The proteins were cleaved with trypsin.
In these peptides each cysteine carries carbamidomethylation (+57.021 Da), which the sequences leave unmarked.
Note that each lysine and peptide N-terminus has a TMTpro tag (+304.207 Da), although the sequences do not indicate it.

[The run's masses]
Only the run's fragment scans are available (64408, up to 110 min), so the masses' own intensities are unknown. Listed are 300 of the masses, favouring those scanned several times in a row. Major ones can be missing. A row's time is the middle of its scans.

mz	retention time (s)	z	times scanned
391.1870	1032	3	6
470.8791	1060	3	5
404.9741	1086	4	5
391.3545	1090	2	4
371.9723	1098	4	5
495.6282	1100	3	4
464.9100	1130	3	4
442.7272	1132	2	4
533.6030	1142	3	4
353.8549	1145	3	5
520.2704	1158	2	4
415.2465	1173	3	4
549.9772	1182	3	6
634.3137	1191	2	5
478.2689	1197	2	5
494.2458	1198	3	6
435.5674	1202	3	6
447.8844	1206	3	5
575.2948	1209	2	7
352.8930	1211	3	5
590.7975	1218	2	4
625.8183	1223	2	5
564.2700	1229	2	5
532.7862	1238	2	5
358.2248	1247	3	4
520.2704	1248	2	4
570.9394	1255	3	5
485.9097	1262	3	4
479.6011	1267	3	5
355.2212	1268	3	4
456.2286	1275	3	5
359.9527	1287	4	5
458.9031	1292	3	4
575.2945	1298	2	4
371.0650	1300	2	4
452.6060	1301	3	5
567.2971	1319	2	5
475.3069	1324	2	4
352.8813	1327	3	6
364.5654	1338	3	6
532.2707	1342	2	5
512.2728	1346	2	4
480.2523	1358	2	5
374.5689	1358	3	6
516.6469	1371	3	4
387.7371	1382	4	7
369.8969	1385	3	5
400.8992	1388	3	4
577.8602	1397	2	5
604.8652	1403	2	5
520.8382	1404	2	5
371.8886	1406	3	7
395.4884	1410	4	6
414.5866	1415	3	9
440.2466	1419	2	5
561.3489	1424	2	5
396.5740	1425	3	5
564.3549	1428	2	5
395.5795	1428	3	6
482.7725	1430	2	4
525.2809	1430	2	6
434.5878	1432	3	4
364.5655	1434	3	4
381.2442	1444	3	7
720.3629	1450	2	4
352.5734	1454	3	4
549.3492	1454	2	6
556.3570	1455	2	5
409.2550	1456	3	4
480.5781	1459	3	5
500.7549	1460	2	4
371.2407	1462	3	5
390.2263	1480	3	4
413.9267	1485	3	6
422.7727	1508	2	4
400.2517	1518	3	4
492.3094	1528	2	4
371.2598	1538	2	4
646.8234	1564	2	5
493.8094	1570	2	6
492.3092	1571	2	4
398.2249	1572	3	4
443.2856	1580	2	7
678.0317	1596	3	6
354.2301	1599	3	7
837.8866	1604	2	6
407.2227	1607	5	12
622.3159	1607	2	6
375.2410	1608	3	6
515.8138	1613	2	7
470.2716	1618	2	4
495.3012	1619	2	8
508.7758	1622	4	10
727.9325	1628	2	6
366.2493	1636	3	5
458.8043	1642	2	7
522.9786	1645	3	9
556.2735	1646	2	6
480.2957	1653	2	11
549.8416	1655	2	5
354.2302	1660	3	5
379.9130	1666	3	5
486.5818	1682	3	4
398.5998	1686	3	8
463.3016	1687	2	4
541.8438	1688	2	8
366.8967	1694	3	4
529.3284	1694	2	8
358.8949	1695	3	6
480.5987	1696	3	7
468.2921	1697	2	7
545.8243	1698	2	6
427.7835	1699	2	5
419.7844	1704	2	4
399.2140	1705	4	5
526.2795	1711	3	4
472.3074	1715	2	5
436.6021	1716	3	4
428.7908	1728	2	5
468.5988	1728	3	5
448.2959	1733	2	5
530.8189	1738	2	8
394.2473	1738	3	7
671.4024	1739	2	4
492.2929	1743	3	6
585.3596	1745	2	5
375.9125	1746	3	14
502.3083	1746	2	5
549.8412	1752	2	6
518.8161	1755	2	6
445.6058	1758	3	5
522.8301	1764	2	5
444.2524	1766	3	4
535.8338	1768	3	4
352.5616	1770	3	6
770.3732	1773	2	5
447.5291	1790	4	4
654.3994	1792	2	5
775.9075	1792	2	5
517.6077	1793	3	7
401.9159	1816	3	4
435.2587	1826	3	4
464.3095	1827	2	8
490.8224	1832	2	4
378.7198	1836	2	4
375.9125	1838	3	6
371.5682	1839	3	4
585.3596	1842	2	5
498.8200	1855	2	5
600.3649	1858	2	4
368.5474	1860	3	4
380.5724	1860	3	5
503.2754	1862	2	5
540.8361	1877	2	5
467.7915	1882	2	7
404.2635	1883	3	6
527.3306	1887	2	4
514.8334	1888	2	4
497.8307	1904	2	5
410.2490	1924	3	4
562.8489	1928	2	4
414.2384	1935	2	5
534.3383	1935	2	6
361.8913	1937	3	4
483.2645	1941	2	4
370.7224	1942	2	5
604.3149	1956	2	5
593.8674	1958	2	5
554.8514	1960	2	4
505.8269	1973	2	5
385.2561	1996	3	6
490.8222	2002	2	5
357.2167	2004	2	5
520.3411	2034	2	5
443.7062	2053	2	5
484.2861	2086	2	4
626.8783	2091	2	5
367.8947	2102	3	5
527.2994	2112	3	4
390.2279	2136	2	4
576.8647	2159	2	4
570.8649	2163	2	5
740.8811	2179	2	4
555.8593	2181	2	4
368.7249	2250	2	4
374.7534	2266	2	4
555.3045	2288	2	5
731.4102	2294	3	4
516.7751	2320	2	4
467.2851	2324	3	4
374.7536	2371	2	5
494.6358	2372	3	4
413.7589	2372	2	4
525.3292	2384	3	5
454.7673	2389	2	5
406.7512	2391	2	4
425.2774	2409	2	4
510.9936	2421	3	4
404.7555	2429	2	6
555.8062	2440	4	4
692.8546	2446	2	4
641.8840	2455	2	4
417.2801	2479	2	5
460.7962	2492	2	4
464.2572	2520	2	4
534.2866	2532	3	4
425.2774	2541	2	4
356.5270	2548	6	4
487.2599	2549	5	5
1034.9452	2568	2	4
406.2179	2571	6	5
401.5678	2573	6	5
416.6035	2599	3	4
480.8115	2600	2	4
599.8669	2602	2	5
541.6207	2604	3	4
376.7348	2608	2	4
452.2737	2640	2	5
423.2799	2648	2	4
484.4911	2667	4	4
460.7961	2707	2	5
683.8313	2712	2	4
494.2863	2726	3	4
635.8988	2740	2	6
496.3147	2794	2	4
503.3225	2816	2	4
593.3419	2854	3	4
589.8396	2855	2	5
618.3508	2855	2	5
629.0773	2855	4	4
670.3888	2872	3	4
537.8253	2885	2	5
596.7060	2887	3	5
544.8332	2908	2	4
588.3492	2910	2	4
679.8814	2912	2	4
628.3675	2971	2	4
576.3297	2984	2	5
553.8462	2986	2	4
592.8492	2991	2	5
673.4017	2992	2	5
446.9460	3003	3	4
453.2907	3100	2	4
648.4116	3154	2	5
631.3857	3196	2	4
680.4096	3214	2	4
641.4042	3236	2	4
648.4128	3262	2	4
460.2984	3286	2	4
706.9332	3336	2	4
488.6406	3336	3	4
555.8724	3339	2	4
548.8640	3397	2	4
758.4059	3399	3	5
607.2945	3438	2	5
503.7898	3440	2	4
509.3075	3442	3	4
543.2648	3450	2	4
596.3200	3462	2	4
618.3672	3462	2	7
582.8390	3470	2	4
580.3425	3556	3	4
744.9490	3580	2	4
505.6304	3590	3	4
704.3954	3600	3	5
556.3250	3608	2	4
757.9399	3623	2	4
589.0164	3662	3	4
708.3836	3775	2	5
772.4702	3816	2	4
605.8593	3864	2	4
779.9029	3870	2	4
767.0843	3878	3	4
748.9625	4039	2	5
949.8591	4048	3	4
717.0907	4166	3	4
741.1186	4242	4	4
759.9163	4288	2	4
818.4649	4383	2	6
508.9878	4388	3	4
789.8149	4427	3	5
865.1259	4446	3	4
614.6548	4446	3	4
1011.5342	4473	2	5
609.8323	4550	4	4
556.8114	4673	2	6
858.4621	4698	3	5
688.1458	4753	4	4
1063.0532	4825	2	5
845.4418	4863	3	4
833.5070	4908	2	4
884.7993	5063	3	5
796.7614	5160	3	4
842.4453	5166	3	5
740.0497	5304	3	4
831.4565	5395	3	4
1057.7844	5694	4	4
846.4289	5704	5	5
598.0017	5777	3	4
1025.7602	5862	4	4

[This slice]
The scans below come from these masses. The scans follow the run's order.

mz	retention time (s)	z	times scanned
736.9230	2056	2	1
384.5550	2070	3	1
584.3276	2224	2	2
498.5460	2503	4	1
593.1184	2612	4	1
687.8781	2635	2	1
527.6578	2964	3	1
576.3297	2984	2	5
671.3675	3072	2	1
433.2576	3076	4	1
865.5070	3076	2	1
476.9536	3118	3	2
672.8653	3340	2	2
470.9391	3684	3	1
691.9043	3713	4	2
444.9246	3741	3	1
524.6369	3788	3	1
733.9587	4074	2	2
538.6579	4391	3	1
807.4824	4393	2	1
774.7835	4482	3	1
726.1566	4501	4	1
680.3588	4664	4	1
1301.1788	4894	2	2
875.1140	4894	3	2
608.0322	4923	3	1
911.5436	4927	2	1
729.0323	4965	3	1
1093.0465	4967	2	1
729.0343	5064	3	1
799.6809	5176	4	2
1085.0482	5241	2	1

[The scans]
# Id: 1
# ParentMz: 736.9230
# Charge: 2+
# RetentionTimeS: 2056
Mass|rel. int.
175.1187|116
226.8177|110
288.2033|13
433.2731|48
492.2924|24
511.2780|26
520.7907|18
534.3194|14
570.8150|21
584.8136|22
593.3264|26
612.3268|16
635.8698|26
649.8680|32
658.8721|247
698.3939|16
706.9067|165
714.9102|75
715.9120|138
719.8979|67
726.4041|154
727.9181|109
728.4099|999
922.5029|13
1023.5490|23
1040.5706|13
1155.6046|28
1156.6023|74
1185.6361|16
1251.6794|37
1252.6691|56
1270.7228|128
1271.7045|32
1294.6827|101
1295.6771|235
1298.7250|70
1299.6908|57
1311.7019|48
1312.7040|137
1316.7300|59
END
Labelled peaks: 175.12 = y1 +R | 288.20 = y2 +L | 492.29 = y4 +GF | 726.40 = y6 +PH | 1040.57 = y9 +TGR | 520.79 = y9++ | 433.27 = b1 +Q | 534.32 = b2 +T | 1185.64 = b8 | 593.33 = b8++ | 1298.73 = b9 +L | 649.87 = b9++ | 612.33 = y5-NH3 | 922.50 = y8-NH3 | 1023.55 = y9-NH3 | 511.28 = b7-NH3++ | 584.81 = b8-NH3++ | 727.92 = precursor-H2O++ | 728.41 = precursor-NH3++
Putative IDs: {"QTGRPHGFLR": 0.99}

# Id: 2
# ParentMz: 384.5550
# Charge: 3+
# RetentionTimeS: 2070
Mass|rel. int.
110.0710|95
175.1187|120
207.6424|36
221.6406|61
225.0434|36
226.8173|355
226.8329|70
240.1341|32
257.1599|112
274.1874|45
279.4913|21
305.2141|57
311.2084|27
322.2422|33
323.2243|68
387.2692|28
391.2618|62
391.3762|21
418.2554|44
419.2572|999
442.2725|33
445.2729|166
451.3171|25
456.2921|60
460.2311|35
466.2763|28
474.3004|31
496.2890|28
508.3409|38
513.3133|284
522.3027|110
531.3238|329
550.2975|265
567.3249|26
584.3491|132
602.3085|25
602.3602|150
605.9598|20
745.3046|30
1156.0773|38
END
Labelled peaks: 175.12 = y1 +R | 274.19 = y2 +V | 387.27 = y3 +L | 474.30 = y4 +S | 531.32 = y5 +G | 602.36 = y6 +A | 419.26 = b1 +N | 550.30 = b2 +M | 257.16 = y2-NH3 | 456.29 = y4-H2O | 513.31 = y5-H2O | 584.35 = y6-H2O | 391.26 = a1 | 522.30 = a2 | 305.21 = tag ion
Putative IDs: {"NMAGSLVR": 0.99}

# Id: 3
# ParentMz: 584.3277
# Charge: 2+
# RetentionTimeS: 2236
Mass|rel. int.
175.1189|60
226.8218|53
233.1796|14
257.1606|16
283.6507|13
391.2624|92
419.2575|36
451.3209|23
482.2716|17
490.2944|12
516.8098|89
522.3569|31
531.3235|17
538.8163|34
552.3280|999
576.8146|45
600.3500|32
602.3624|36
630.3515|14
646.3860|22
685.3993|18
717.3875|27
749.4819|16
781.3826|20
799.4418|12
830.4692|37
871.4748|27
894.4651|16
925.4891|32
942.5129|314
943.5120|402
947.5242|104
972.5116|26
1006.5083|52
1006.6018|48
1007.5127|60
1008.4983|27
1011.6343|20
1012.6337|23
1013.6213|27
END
Relative to scan 2, this peptide measures about 16.00 Da heavier. The peaks in common include scan 2's b1, y1, y5 and y6.
Labelled peaks: 175.12 = y1 +R | 531.32 = y5 | 602.36 = y6 +A | 419.26 = b1 +N | 781.38 = b5 | 894.47 = b6 +L | 257.16 = y2-NH3 | 685.40 = y7-CH4SO | 630.35 = b4-CH4SO | 717.39 = b5-CH4SO | 830.47 = b6-CH4SO | 391.26 = a1 | 552.33 = precursor-CH4SO++
Putative IDs: {"NM[+15.9949]AGSLVR": 0.90}

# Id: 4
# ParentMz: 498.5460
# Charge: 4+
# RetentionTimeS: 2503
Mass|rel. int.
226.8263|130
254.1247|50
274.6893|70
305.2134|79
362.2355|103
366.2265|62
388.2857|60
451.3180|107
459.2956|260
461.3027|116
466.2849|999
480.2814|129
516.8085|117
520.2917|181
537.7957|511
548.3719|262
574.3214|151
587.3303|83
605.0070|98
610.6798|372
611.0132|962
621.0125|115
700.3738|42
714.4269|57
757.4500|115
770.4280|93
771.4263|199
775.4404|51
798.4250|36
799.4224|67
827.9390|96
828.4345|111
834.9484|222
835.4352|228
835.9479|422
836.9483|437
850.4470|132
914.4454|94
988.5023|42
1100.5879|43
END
Labelled peaks: 451.32 = y1 +K | 548.37 = y2 +P | 274.69 = y2++ | 459.30 = y5++ +VNR | 516.81 = y6++ +D | 574.32 = y7++ +D | 362.24 = b1 +G | 461.30 = b2 +V | 366.23 = b4++ +NR | 480.28 = b6++ +LD | 537.80 = b7++ +D | 587.33 = b8++ +V | 714.43 = b4-NH3 | 305.21 = tag ion
Putative IDs: {"GVNRLDDVNRPK": 0.99}

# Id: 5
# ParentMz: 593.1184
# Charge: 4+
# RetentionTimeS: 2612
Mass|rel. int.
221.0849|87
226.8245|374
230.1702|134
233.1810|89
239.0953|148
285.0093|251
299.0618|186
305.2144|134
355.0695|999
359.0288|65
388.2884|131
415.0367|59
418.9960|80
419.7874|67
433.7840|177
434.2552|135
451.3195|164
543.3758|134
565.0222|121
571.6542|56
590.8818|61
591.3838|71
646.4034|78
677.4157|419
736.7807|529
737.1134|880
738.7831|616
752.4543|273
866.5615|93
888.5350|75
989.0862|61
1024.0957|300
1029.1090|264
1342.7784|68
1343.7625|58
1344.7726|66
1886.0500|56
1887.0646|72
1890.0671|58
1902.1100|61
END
Labelled peaks: 451.32 = y1 +K | 677.42 = y3 +PE | 590.88 = y5++ +KA | 752.45 = y8++ +PPE | 434.26 = b1 +E | 866.56 = b2 +K | 433.78 = b2++ | 565.02 = b7+++ | 646.40 = y6-H2O++ | 1902.11 = b9-NH3 | 305.21 = tag ion | 591.38 = y5++ isotope
Putative IDs: {"EKPPEKAPEK": 0.99}

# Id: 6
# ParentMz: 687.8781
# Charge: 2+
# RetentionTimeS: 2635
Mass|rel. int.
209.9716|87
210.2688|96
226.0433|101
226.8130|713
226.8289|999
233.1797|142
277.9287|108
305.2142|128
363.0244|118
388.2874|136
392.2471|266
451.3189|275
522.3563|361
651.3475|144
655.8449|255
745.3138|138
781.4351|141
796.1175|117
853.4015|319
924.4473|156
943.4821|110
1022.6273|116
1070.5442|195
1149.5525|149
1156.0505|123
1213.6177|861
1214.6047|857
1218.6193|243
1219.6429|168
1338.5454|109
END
Labelled peaks: -
Putative IDs: none found

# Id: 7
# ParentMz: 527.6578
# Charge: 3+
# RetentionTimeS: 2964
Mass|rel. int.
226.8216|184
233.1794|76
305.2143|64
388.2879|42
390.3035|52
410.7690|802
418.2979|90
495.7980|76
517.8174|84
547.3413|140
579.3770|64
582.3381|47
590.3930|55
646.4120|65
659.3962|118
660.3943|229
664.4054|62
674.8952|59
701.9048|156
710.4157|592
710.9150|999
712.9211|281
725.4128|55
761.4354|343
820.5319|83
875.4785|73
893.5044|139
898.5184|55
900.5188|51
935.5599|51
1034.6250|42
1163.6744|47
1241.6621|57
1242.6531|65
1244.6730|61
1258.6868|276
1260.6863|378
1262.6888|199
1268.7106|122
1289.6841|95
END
Labelled peaks: 579.38 = y2 +QK | 935.56 = y5 +Q[+0.9840]RA | 1034.63 = y6 +V | 517.82 = y6++ | 1163.67 = y7 +E | 582.34 = y7++ | 418.30 = b1 +L | 547.34 = b2 +E | 646.41 = b3 +V | 390.30 = a1 | 305.21 = tag ion
Putative IDs: {"LEVQ[+0.9840]RAQK": 0.45}

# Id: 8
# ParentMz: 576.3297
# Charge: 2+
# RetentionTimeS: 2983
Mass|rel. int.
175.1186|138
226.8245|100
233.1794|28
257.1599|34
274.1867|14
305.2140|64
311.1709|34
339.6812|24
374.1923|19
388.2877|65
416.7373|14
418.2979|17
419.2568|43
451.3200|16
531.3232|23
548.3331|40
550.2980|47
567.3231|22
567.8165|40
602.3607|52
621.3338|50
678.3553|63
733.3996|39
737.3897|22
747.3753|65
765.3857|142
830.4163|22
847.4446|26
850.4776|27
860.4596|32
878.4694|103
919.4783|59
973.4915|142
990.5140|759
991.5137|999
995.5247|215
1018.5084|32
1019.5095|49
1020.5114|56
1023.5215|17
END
Same neutral mass as scan 2, at another charge, but 15 min later. The peaks in common include scan 2's b1, b2, y1, y2, y5 and y6.
Labelled peaks: 175.12 = y1 +R | 274.19 = y2 +V | 531.32 = y5 +GSL | 602.36 = y6 +A | 733.40 = y7 +M | 419.26 = b1 +N | 550.30 = b2 +M | 621.33 = b3 +A | 678.36 = b4 +G | 765.39 = b5 +S | 878.47 = b6 +L | 257.16 = y2-NH3 | 747.38 = b5-H2O | 860.46 = b6-H2O | 737.39 = a5 | 850.48 = a6 | 567.32 = precursor-H2O++ | 567.82 = precursor-NH3++ | 305.21 = tag ion
Putative IDs: {"NMAGSLVR": 0.99}

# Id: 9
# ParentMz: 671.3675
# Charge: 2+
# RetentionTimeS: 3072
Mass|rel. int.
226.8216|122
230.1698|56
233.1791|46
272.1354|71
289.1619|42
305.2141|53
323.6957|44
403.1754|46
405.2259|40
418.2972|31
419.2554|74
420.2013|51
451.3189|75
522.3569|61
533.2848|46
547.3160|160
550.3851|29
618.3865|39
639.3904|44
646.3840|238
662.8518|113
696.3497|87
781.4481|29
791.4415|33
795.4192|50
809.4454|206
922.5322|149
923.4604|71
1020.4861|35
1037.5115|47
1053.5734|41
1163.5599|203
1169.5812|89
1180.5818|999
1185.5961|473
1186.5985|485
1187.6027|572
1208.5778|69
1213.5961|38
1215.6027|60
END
Labelled peaks: 289.16 = y2 +NR | 420.20 = y3 +M | 533.28 = y4 +L | 696.35 = y5 +Y | 795.42 = y6 +V | 419.26 = b1 +N | 547.32 = b2 +Q | 646.38 = b3 +V | 809.45 = b4 +Y | 922.53 = b5 +L | 1053.57 = b6 +M | 272.14 = y2-NH3 | 403.18 = y3-NH3 | 791.44 = b4-H2O | 618.39 = a3 | 781.45 = a4 | 662.85 = precursor-NH3++ | 305.21 = tag ion
Putative IDs: {"NQVYLMNR": 0.99}

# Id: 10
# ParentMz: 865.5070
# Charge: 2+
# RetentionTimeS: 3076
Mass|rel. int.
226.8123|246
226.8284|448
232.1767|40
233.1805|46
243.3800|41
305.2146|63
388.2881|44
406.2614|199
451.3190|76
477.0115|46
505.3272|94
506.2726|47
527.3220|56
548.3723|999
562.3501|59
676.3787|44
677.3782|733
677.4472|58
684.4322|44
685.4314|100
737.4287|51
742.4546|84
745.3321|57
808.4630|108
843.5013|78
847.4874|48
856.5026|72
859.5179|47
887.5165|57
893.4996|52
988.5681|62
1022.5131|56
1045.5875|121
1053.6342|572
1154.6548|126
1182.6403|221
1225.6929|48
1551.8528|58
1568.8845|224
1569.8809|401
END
Labelled peaks: 451.32 = y1 +K | 548.37 = y2 +P | 685.43 = y3 +H | 742.45 = y4 +G | 843.50 = y5 +T | 1053.63 = y7 +PL | 527.32 = y7++ | 1225.69 = y9 +GD | 406.26 = b1 +T | 505.33 = b2 +V | 562.35 = b3 +G | 677.38 = b4 +D | 887.52 = b6 +PL | 988.57 = b7 +T | 1045.59 = b8 +G | 1182.64 = b9 +H | 859.52 = a6 | 1154.65 = a9 | 856.50 = precursor-H2O++ | 506.27 = internal-PLTGH | 305.21 = tag ion
Putative IDs: {"TVGDPLTGHPK": 0.99}

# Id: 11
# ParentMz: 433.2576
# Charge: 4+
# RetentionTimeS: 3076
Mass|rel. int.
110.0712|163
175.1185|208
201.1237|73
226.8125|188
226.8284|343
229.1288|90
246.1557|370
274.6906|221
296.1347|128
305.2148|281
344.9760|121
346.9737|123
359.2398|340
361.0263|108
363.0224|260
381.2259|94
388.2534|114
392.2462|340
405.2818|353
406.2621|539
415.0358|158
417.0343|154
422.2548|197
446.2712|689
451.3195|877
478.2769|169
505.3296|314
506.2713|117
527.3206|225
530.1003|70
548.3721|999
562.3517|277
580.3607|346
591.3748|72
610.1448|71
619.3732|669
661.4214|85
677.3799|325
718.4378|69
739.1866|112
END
The same neutral mass as scan 10, at another charge and at about the same time. The peaks in common include scan 10's b1, b2, b3, b4, y1, y2 and y7++.
Labelled peaks: 451.32 = y1 +K | 548.37 = y2 +P | 274.69 = y2++ | 422.25 = y5++ +TGH | 527.32 = y7++ +PL | 406.26 = b1 +T | 505.33 = b2 +V | 562.35 = b3 +G | 677.38 = b4 +D | 296.13 = internal-TGH | 506.27 = internal-PLTGH | 110.07 = imm(H) | 305.21 = tag ion
Putative IDs: {"TVGDPLTGHPK": 0.99}

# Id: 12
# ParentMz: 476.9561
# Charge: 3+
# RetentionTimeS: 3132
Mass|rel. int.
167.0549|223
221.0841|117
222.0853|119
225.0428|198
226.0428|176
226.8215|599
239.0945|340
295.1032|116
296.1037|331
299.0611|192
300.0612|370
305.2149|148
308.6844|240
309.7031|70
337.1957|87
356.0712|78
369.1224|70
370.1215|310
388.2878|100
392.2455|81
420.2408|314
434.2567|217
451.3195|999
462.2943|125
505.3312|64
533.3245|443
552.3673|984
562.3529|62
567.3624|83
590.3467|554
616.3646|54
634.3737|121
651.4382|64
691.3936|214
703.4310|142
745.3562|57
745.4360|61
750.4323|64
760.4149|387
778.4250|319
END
Labelled peaks: 451.32 = y1 +K | 552.37 = y2 +T | 651.44 = y3 +V | 420.24 = b1 +D | 533.32 = b2 +L | 634.37 = b3 +T | 691.39 = b4 +G | 778.43 = b5 +S | 616.36 = b3-H2O | 760.41 = b5-H2O | 392.25 = a1 | 505.33 = a2 | 750.43 = a5 | 305.21 = tag ion
Putative IDs: {"DLTGSVTK": 0.99}

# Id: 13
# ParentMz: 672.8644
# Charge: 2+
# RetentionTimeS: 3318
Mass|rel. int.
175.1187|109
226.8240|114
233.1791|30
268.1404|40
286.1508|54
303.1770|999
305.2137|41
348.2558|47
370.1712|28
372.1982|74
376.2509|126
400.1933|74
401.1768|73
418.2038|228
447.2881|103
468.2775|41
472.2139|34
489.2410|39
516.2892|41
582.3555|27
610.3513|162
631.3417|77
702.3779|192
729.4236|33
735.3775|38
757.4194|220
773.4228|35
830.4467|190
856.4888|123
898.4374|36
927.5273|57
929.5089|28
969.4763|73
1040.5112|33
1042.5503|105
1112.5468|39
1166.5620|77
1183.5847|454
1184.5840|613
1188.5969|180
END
Labelled peaks: 175.12 = y1 +R | 303.18 = y3 +GA | 418.20 = y4 +N[+0.9840] | 489.24 = y5 +A | 735.38 = y7 +FV | 898.44 = y8 +Y | 969.48 = y9 +A | 376.25 = b1 +A | 447.29 = b2 +A | 610.35 = b3 +Y | 757.42 = b4 +F | 856.49 = b5 +V | 927.53 = b6 +A | 1042.55 = b7 +N[+0.9840] | 286.15 = y3-NH3 | 400.19 = y4-H2O | 401.18 = y4-NH3 | 472.21 = y5-NH3 | 348.26 = a1 | 582.36 = a3 | 729.42 = a4 | 305.21 = tag ion
Putative IDs: {"AAYFVAN[+0.9840]GAR": 0.99}

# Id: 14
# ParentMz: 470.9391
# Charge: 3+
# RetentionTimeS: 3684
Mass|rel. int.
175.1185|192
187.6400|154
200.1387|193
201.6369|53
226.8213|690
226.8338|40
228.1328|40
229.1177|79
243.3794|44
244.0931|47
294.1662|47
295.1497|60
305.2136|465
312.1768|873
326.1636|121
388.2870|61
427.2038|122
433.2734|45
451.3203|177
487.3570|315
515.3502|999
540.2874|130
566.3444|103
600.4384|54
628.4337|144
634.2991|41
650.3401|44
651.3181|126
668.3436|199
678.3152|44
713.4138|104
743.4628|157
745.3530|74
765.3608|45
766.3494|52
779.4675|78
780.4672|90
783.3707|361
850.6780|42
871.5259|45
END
Labelled peaks: 175.12 = y1 +R | 312.18 = y2 +H | 427.20 = y3 +D | 540.29 = y4 +I | 668.34 = y5 +Q | 783.37 = y6 +D | 515.35 = b2 +PL | 628.43 = b3 +L | 743.46 = b4 +D | 871.53 = b5 +Q | 294.17 = y2-H2O | 295.15 = y2-NH3 | 650.34 = y5-H2O | 651.32 = y5-NH3 | 326.16 = y5-NH3++ | 765.36 = y6-H2O | 766.35 = y6-NH3 | 487.36 = a2 | 600.44 = a3 | 229.12 = internal-LD | 244.09 = internal-DQ | 305.21 = tag ion
Putative IDs: {"PLLDQIDHR": 0.99}

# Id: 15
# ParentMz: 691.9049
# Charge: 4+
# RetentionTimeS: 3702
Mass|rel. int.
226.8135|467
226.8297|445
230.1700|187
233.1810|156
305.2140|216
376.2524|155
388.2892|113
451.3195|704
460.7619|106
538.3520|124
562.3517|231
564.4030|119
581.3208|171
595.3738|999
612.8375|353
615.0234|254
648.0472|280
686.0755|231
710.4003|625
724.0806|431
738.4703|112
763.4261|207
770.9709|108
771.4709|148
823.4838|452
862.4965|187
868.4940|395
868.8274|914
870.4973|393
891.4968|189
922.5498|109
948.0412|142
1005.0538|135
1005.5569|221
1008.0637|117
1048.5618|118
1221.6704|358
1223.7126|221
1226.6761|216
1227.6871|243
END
Labelled peaks: 451.32 = y1 +K | 538.35 = y2 +S | 595.37 = y3 +G | 710.40 = y4 +N[+0.9840] | 823.48 = y5 +L | 922.55 = y6 +V | 770.97 = y8++ +KW | 376.25 = b1 +A | 612.84 = b6++ | 615.02 = b8+++ +KW | 648.05 = b9+++ +V | 724.08 = b11+++ +LN[+0.9840] | 305.21 = tag ion | 771.47 = y8++ isotope
Putative IDs: {"AEDKGDKWVLN[+0.9840]GSK": 0.99}

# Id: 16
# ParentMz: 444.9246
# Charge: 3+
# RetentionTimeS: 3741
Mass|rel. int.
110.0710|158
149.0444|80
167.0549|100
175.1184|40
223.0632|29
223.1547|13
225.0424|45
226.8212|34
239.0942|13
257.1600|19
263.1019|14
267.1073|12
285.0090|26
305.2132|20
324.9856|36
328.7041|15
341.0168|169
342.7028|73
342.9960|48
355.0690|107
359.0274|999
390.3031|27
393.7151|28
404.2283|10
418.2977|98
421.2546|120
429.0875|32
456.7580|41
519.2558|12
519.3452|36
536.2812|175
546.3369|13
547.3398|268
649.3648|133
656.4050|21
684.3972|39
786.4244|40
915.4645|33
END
Labelled peaks: 175.12 = y1 +R | 786.42 = y6 | 393.72 = y6++ | 915.46 = y7 +E | 418.30 = b1 +L | 547.34 = b2 +E | 390.30 = a1 | 519.35 = a2 | 110.07 = imm(H) | 305.21 = tag ion
Putative IDs: {"LEVLDHFR": 0.35}

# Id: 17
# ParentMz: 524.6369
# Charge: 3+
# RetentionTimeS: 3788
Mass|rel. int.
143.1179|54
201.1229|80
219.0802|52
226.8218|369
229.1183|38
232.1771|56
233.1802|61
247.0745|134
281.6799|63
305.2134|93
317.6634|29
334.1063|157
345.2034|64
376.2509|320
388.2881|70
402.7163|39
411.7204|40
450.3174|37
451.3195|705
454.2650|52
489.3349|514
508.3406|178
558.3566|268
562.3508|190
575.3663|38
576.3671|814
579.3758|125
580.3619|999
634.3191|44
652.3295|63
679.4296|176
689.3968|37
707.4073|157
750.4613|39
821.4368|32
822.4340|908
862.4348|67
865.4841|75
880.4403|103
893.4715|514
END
Labelled peaks: 451.32 = y1 +K | 580.36 = y2 +Q[+0.9840] | 679.43 = y3 +V | 750.46 = y4 +A | 376.25 = b1 +A | 489.33 = b2 +L | 576.37 = b3 +S | 707.41 = b4 +M | 822.43 = b5 +D | 893.47 = b6 +A | 562.35 = y2-H2O | 558.36 = b3-H2O | 689.40 = b4-H2O | 201.12 = internal-LS | 219.08 = internal-SM | 229.12 = internal-VQ[+0.9840] | 247.07 = internal-MD | 334.11 = internal-SMD | 305.21 = tag ion
Putative IDs: {"ALSMDAVQ[+0.9840]K": 0.99}

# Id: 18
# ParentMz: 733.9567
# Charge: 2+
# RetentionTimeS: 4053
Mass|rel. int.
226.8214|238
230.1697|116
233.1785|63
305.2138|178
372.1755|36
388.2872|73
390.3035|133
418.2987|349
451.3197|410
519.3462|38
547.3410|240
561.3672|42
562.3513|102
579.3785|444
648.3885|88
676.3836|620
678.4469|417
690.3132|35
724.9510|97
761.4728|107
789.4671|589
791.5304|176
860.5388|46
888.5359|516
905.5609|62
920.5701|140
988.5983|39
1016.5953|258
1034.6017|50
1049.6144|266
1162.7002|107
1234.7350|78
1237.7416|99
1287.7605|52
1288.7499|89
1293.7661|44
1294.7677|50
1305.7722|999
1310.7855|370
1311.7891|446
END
Labelled peaks: 451.32 = y1 +K | 579.38 = y2 +Q | 678.45 = y3 +V | 791.53 = y4 +I | 920.57 = y5 +E | 1049.61 = y6 +E | 418.30 = b1 +L | 547.34 = b2 +E | 676.38 = b3 +E | 789.47 = b4 +I | 888.54 = b5 +V | 1016.60 = b6 +Q | 561.37 = y2-H2O | 562.35 = y2-NH3 | 390.30 = a1 | 519.35 = a2 | 648.39 = a3 | 761.47 = a4 | 860.54 = a5 | 988.60 = a6 | 724.95 = precursor-H2O++ | 372.18 = internal-EEI | 305.21 = tag ion
Putative IDs: {"LEEIVQK": 0.99}

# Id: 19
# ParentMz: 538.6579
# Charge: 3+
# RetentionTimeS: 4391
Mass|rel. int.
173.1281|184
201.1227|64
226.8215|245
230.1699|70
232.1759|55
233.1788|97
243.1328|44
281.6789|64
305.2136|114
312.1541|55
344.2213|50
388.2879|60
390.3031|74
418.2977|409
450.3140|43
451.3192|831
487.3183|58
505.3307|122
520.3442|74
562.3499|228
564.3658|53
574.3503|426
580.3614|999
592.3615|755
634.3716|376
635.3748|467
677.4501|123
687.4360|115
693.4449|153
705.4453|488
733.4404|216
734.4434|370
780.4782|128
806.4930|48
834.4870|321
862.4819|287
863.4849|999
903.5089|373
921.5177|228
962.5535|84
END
Labelled peaks: 451.32 = y1 +K | 580.36 = y2 +E | 693.44 = y3 +L | 780.48 = y4 +S | 418.30 = b1 +I | 505.33 = b2 +S | 592.36 = b3 +S | 705.45 = b4 +L | 834.49 = b5 +E | 921.52 = b6 +S | 562.35 = y2-H2O | 281.68 = y2-H2O++ | 487.32 = b2-H2O | 574.35 = b3-H2O | 687.44 = b4-H2O | 903.51 = b6-H2O | 390.30 = a1 | 564.37 = a3 | 677.45 = a4 | 806.49 = a5 | 173.13 = internal-SL-CO | 201.12 = internal-SL | 243.13 = internal-LE | 305.21 = tag ion
Putative IDs: {"ISSLESLEK": 0.99}

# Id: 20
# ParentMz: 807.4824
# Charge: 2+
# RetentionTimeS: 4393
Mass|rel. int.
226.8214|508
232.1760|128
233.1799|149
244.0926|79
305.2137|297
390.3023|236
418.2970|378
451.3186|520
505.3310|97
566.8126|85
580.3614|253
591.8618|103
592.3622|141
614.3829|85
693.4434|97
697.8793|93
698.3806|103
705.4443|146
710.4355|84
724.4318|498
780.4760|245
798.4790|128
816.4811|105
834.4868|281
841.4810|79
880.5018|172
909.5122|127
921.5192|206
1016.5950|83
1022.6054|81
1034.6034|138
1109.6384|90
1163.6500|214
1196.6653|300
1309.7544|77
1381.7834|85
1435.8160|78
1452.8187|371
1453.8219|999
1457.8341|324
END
The same neutral mass as scan 19, in a different charge state and at about the same time. Shared peaks include scan 19's b3, b4, b5, b6, y1, y2, y3 and y4.
Labelled peaks: 451.32 = y1 +K | 580.36 = y2 +E | 693.44 = y3 +L | 780.48 = y4 +S | 909.51 = y5 +E | 1022.61 = y6 +L | 1109.64 = y7 +S | 1196.67 = y8 +S | 418.30 = b1 +I | 505.33 = b2 +S | 592.36 = b3 +S | 705.44 = b4 +L | 834.49 = b5 +E | 921.52 = b6 +S | 1034.60 = b7 +L | 1163.65 = b8 +E | 816.48 = b5-H2O | 1016.60 = b7-H2O | 390.30 = a1 | 798.48 = precursor-H2O++ | 305.21 = tag ion
Putative IDs: {"ISSLESLEK": 0.99}

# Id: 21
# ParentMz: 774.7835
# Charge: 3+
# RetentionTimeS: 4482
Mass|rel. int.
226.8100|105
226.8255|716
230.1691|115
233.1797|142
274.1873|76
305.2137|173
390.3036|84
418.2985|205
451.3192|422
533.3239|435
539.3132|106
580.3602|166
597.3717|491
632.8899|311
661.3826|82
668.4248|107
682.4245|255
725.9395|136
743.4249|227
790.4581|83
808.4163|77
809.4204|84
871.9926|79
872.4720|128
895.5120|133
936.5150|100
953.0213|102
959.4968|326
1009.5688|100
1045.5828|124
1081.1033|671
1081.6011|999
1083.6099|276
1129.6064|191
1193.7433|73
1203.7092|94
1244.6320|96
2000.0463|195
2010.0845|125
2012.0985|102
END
Labelled peaks: 451.32 = y1 +K | 580.36 = y2 +E | 743.42 = y3 +Y | 872.47 = y4 +E | 959.50 = y5 +S | 1129.61 = y7 +AV | 1244.63 = y8 +D | 895.51 = y10++ +LK | 953.02 = y11++ +D | 418.30 = b1 +I | 533.32 = b2 +D | 1193.74 = b5 +LKD | 597.37 = b5++ | 632.89 = b6++ +A | 682.42 = b7++ +V | 725.94 = b8++ +S | 790.46 = b9++ +E | 871.99 = b10++ +Y | 936.52 = b11++ +E | 390.30 = a1 | 305.21 = tag ion
Putative IDs: {"IDLKDAVSEYEK": 0.99}

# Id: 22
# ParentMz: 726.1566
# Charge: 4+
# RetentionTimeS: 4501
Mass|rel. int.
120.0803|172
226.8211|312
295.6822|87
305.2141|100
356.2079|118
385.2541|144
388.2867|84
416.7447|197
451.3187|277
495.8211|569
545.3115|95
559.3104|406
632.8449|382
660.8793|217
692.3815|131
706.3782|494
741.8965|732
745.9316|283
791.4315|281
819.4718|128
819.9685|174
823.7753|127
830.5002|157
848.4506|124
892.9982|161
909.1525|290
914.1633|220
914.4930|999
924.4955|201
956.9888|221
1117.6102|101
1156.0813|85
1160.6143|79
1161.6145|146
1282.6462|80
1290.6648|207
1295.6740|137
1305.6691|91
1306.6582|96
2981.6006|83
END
Labelled peaks: 451.32 = y1 +K | 495.82 = y6++ | 660.88 = y9++ +NTD | 745.93 = y11++ +AV | 819.47 = y12++ +F | 893.00 = y13++ +F | 295.68 = b2++ +ER | 416.74 = b4++ +IE | 1117.61 = b7 +GVE | 559.31 = b7++ | 632.84 = b8++ +F | 706.38 = b9++ +F | 741.90 = b10++ +A | 791.43 = b11++ +V | 848.45 = b12++ +N | 120.08 = imm(F) | 305.21 = tag ion | 819.97 = y12++ isotope
Putative IDs: {"ERIEGVEFFAVNTDAQALRK": 0.99}

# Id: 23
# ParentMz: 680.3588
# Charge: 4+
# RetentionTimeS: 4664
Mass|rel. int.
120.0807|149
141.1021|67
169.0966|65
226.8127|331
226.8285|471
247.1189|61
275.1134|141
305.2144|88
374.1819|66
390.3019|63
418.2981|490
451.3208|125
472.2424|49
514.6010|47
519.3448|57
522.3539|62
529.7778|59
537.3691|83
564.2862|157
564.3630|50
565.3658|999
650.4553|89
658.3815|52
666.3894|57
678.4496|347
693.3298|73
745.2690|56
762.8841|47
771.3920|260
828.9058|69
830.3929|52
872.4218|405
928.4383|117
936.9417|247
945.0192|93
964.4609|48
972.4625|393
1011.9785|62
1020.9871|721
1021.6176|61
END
Labelled peaks: 564.29 = y4 | 693.33 = y5 +E | 830.39 = y6 +H | 771.39 = y12++ | 514.60 = y12+++ | 828.91 = y13++ +D | 872.42 = y14++ +S | 936.94 = y15++ +E | 972.46 = y16++ +A | 1020.99 = y17++ +P | 418.30 = b1 +I | 565.37 = b2 +F | 678.45 = b3 +I | 945.02 = b14++ | 762.88 = y12-NH3++ | 928.44 = y15-NH3++ | 1011.98 = y17-H2O++ | 390.30 = a1 | 537.37 = a2 | 650.46 = a3 | 141.10 = internal-PA-CO | 169.10 = internal-PA | 120.08 = imm(F) | 305.21 = tag ion
Putative IDs: {"IFIPAESDALRLEEHEQFNR": 0.99}

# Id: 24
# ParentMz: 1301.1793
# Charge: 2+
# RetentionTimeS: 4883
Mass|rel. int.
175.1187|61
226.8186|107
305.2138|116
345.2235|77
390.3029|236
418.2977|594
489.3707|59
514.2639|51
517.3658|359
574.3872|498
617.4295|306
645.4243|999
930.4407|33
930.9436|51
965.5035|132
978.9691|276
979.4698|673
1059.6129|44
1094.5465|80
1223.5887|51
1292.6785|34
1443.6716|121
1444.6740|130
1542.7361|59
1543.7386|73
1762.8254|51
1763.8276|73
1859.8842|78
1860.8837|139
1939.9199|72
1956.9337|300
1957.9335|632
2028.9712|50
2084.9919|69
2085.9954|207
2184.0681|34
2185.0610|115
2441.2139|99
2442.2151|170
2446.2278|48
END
Labelled peaks: 175.12 = y1 +R | 345.22 = y3 +AV | 965.50 = y9 | 1094.55 = y10 +E | 1223.59 = y11 +E | 1443.67 = y13 +GY | 1542.74 = y14 +V | 1762.83 = y16 +GY | 1859.88 = y17 +P | 930.44 = y17++ | 1956.93 = y18 +P | 978.97 = y18++ | 2084.99 = y20 +GA | 2184.07 = y21 +V | 418.30 = b1 +L | 517.37 = b2 +V | 574.39 = b3 +G | 645.42 = b4 +A | 1059.61 = b8 | 1939.92 = y18-NH3 | 390.30 = a1 | 489.37 = a2 | 617.43 = a4 | 514.26 = internal-PPGYV | 305.21 = tag ion | 930.94 = y17++ isotope | 1444.67 = y13 isotope | 1543.74 = y14 isotope | 1763.83 = y16 isotope | 1860.88 = y17 isotope | 1957.93 = y18 isotope
Putative IDs: {"LVGAPPGYVGYEEGGYLTEAVR": 0.99}

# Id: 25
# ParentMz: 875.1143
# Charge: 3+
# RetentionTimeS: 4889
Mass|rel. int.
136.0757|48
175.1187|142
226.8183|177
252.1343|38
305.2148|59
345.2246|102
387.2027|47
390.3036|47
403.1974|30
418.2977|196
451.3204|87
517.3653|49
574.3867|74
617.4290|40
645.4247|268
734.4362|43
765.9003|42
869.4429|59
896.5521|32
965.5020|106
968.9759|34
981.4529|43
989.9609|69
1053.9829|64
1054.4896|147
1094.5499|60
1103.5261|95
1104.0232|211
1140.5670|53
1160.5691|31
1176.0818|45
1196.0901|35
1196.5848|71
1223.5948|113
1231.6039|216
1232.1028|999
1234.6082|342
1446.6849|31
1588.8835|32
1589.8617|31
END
Labelled peaks: 175.12 = y1 +R | 345.22 = y3 +AV | 965.50 = y9 | 1094.55 = y10 +E | 989.96 = y18++ | 1053.98 = y20++ +GA | 1103.53 = y21++ +V | 418.30 = b1 +L | 517.37 = b2 +V | 574.39 = b3 +G | 645.42 = b4 +A | 896.55 = b7 +PPG | 981.45 = y18-NH3++ | 390.30 = a1 | 617.43 = a4 | 869.44 = precursor-NH3+++ | 252.13 = internal-PPG | 136.08 = imm(Y) | 305.21 = tag ion | 1054.49 = y20++ isotope | 1104.02 = y21++ isotope
Putative IDs: {"LVGAPPGYVGYEEGGYLTEAVR with a sodium ion in place of a proton (+21.982 Da); the site is not settled": 0.40}

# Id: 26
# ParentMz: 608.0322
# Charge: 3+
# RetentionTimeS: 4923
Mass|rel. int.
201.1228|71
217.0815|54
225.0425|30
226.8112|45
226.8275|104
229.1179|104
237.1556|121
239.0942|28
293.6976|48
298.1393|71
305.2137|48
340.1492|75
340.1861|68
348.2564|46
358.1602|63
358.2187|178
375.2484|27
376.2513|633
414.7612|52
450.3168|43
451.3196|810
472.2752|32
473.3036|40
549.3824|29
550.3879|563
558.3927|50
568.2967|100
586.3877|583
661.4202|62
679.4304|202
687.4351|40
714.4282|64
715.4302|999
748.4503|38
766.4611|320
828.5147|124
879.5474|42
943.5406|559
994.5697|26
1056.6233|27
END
Labelled peaks: 451.32 = y1 +K | 550.39 = y2 +V | 679.43 = y3 +E | 766.46 = y4 +S | 879.55 = y5 +L | 994.57 = y6 +D | 376.25 = b1 +A | 473.30 = b2 +P | 586.39 = b3 +L | 715.43 = b4 +E | 828.51 = b5 +L | 943.54 = b6 +D | 1056.62 = b7 +L | 661.42 = y3-H2O | 748.45 = y4-H2O | 348.26 = a1 | 558.39 = a3 | 687.44 = a4 | 201.12 = internal-LS | 217.08 = internal-SE | 229.12 = internal-LD | 340.15 = internal-ELD-H2O | 340.19 = internal-PLE | 358.16 = internal-ELD | 568.30 = internal-PLELD | 305.21 = tag ion
Putative IDs: {"APLELDLSEVK": 0.99}

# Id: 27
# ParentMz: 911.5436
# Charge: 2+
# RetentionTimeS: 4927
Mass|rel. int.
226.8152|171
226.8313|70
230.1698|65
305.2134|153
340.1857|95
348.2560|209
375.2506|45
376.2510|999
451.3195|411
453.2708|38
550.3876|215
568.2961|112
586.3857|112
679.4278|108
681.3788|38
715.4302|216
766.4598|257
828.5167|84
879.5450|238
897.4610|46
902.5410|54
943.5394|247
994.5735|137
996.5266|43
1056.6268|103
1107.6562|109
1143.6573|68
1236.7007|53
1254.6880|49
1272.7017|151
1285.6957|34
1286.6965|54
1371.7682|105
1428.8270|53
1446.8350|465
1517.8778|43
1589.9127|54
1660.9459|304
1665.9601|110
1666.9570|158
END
The same neutral mass as scan 26, in a different charge state and at about the same time. Shared peaks include scan 26's b6, b7, y1, y2, y3, y4, y5 and y6.
Labelled peaks: 451.32 = y1 +K | 550.39 = y2 +V | 679.43 = y3 +E | 766.46 = y4 +S | 879.55 = y5 +L | 994.57 = y6 +D | 1107.66 = y7 +L | 1236.70 = y8 +E | 1446.84 = y10 +PL | 376.25 = b1 +A | 586.39 = b3 +PL | 715.43 = b4 +E | 828.52 = b5 +L | 943.54 = b6 +D | 1056.63 = b7 +L | 1143.66 = b8 +S | 1272.70 = b9 +E | 1371.77 = b10 +V | 1428.83 = y10-H2O | 1254.69 = b9-H2O | 348.26 = a1 | 902.54 = precursor-H2O++ | 340.19 = internal-PLE | 453.27 = internal-PLEL | 568.30 = internal-PLELD | 681.38 = internal-PLELDL | 305.21 = tag ion
Putative IDs: {"APLELDLSEVK": 0.99}

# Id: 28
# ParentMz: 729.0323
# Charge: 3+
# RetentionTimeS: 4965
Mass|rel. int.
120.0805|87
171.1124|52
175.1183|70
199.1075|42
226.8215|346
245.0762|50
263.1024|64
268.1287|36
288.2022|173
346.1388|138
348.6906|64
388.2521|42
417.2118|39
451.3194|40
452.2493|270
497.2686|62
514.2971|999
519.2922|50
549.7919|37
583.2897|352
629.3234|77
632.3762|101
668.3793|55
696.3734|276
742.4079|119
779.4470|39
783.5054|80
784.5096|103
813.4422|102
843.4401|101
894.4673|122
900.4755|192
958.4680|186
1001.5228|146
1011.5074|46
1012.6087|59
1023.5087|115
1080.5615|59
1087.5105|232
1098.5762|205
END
Labelled peaks: 175.12 = y1 +R | 288.20 = y2 +L | 514.30 = y4 +PE | 629.32 = y5 +D | 742.41 = y6 +L | 813.44 = y7 +A | 900.48 = y8 +S | 1001.52 = y9 +T | 1098.58 = y10 +P | 549.79 = y10++ | 452.25 = b1 +M[+15.9949] | 583.29 = b2 +M | 696.37 = b3 +L | 843.44 = b4 +F | 958.47 = b5 +D | 1087.51 = b6 +E | 497.27 = y4-NH3 | 1080.56 = y10-H2O | 519.29 = b2-CH4SO | 632.38 = b3-CH4SO | 779.45 = b4-CH4SO | 894.47 = b5-CH4SO | 1023.51 = b6-CH4SO | 668.38 = a3 | 171.11 = internal-PT-CO | 199.11 = internal-PT | 245.08 = internal-DE | 263.10 = internal-FD | 120.08 = imm(F)
Putative IDs: {"M[+15.9949]MLFDEPTSALDPELR": 0.90, "MM[+15.9949]LFDEPTSALDPELR": 0.10}
Positional isomers that this scan does not fully resolve.

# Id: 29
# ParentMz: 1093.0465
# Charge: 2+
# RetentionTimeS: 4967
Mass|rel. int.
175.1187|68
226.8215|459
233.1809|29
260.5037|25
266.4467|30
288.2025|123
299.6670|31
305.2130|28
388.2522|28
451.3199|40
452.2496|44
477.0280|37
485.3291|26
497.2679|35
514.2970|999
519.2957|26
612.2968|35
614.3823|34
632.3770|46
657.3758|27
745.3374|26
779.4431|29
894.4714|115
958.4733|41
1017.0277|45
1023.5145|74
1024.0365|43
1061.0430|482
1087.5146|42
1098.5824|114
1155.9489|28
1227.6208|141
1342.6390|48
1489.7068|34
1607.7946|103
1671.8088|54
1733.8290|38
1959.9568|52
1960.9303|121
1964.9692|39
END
The same neutral mass as scan 28, at another charge and at about the same time. Recurring here: that scan's b1, b5, b6, y1, y2, y4 and y10.
Labelled peaks: 175.12 = y1 +R | 288.20 = y2 +L | 514.30 = y4 +PE | 1098.58 = y10 | 1227.62 = y11 +E | 1342.64 = y12 +D | 1489.71 = y13 +F | 1733.83 = y15 +ML | 452.25 = b1 +M[+15.9949] | 958.47 = b5 | 1087.51 = b6 +E | 1671.81 = b12 | 497.27 = y4-NH3 | 612.30 = y5-NH3 | 632.38 = b3-CH4SO | 779.44 = b4-CH4SO | 894.47 = b5-CH4SO | 1023.51 = b6-CH4SO | 1607.79 = b12-CH4SO | 1061.04 = precursor-CH4SO++ | 305.21 = tag ion
Putative IDs: {"M[+15.9949]MLFDEPTSALDPELR": 0.99}

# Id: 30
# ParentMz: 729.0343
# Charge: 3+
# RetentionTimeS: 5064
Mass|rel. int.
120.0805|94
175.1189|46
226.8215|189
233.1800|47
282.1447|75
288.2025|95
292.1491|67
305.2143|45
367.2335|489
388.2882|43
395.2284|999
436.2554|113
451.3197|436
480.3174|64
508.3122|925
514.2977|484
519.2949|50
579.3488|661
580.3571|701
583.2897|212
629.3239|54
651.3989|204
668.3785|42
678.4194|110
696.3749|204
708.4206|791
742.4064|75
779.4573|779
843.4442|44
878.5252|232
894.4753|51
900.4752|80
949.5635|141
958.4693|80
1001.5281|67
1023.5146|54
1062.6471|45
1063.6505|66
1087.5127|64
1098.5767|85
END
The same neutral mass as scan 29, in a different charge state, but 2 min later. A modification may sit on another residue here, which would move the fragments between the two sites. The peaks in common include scan 29's b5, b6, y1, y2, y4 and y10.
Labelled peaks: 175.12 = y1 +R | 288.20 = y2 +L | 514.30 = y4 +PE | 629.32 = y5 +D | 742.41 = y6 +L | 900.48 = y8 +SA | 1001.53 = y9 +T | 1098.58 = y10 +P | 436.26 = b1 +M | 583.29 = b2 +M[+15.9949] | 696.37 = b3 +L | 843.44 = b4 +F | 958.47 = b5 +D | 1087.51 = b6 +E | 519.29 = b2-CH4SO | 894.48 = b5-CH4SO | 1023.51 = b6-CH4SO | 668.38 = a3 | 120.08 = imm(F) | 305.21 = tag ion
Putative IDs: {"MM[+15.9949]LFDEPTSALDPELR": 0.90, "M[+15.9949]MLFDEPTSALDPELR": 0.05}
Positional isomers that this scan does not fully resolve.

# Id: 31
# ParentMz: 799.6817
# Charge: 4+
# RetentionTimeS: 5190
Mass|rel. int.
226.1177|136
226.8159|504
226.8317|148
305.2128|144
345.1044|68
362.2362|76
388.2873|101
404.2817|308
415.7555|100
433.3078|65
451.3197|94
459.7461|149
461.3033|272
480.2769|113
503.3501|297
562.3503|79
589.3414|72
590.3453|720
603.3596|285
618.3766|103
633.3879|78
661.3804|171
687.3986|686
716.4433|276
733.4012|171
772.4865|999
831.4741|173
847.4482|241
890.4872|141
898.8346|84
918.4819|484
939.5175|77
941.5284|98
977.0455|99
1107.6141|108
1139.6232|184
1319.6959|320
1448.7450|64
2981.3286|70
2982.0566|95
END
Labelled peaks: -
Putative IDs: not identified

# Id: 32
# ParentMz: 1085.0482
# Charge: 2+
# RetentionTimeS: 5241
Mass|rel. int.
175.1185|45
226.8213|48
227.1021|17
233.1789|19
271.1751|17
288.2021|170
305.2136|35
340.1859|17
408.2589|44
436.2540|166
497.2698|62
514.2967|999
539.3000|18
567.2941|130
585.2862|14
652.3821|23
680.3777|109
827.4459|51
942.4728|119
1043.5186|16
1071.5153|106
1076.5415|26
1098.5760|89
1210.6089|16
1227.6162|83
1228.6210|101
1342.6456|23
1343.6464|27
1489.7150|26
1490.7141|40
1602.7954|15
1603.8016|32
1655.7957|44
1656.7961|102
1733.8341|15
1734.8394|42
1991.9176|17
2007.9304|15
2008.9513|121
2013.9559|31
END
Against scan 28, this peptide measures about 15.99 Da lighter. Recurring here: that scan's y1, y2, y4 and y10. Moved by the same mass: scan 28's b1 to 436.25, b2 to 567.29, b3 to 680.38, b4 to 827.45, b5 to 942.47.
Labelled peaks: 175.12 = y1 +R | 288.20 = y2 +L | 514.30 = y4 +PE | 1098.58 = y10 | 1227.62 = y11 +E | 1342.65 = y12 +D | 1489.72 = y13 +F | 1602.80 = y14 +L | 1733.83 = y15 +M | 436.25 = b1 +M | 567.29 = b2 +M | 680.38 = b3 +L | 827.45 = b4 +F | 942.47 = b5 +D | 1071.52 = b6 +E | 1655.80 = b12 | 271.18 = y2-NH3 | 497.27 = y4-NH3 | 1734.84 = b13-H2O | 408.26 = a1 | 539.30 = a2 | 652.38 = a3 | 1043.52 = a6 | 1076.54 = precursor-NH3++ | 227.10 = internal-EP | 340.19 = internal-PEL | 585.29 = internal-PTSALD | 305.21 = tag ion | 1228.62 = y11 isotope | 1343.65 = y12 isotope | 1490.71 = y13 isotope
Putative IDs: {"MMLFDEPTSALDPELR": 0.99}

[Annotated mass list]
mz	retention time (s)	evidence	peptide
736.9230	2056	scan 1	QTGRPHGFLR
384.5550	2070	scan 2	NMAGSLVR
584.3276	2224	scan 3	NM[+15.9949]AGSLVR
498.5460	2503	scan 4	GVNRLDDVNRPK
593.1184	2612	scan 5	EKPPEKAPEK
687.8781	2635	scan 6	not assigned
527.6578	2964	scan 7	LEVQ[+0.9840]RAQK (only a guess)
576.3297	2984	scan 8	NMAGSLVR
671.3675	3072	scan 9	NQVYLMNR
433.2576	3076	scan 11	TVGDPLTGHPK
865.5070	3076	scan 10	TVGDPLTGHPK
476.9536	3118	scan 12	DLTGSVTK
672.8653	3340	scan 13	AAYFVAN[+0.9840]GAR
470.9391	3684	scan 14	PLLDQIDHR
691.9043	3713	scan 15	AEDKGDKWVLN[+0.9840]GSK
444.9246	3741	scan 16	LEVLDHFR (only a guess)
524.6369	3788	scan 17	ALSMDAVQ[+0.9840]K
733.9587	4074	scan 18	LEEIVQK
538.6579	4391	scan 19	ISSLESLEK
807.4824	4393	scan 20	ISSLESLEK
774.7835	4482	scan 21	IDLKDAVSEYEK
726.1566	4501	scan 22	ERIEGVEFFAVNTDAQALRK
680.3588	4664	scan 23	IFIPAESDALRLEEHEQFNR
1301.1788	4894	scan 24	LVGAPPGYVGYEEGGYLTEAVR
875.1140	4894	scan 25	LVGAPPGYVGYEEGGYLTEAVR with a sodium ion in place of a proton (+21.982 Da) (unlocalised) (only a guess)
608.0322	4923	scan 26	APLELDLSEVK
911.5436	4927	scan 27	APLELDLSEVK
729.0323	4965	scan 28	M[+15.9949]MLFDEPTSALDPELR (site uncertain)
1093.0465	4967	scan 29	M[+15.9949]MLFDEPTSALDPELR
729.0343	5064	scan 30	MM[+15.9949]LFDEPTSALDPELR (site uncertain)
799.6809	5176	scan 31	not assigned
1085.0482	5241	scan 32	MMLFDEPTSALDPELR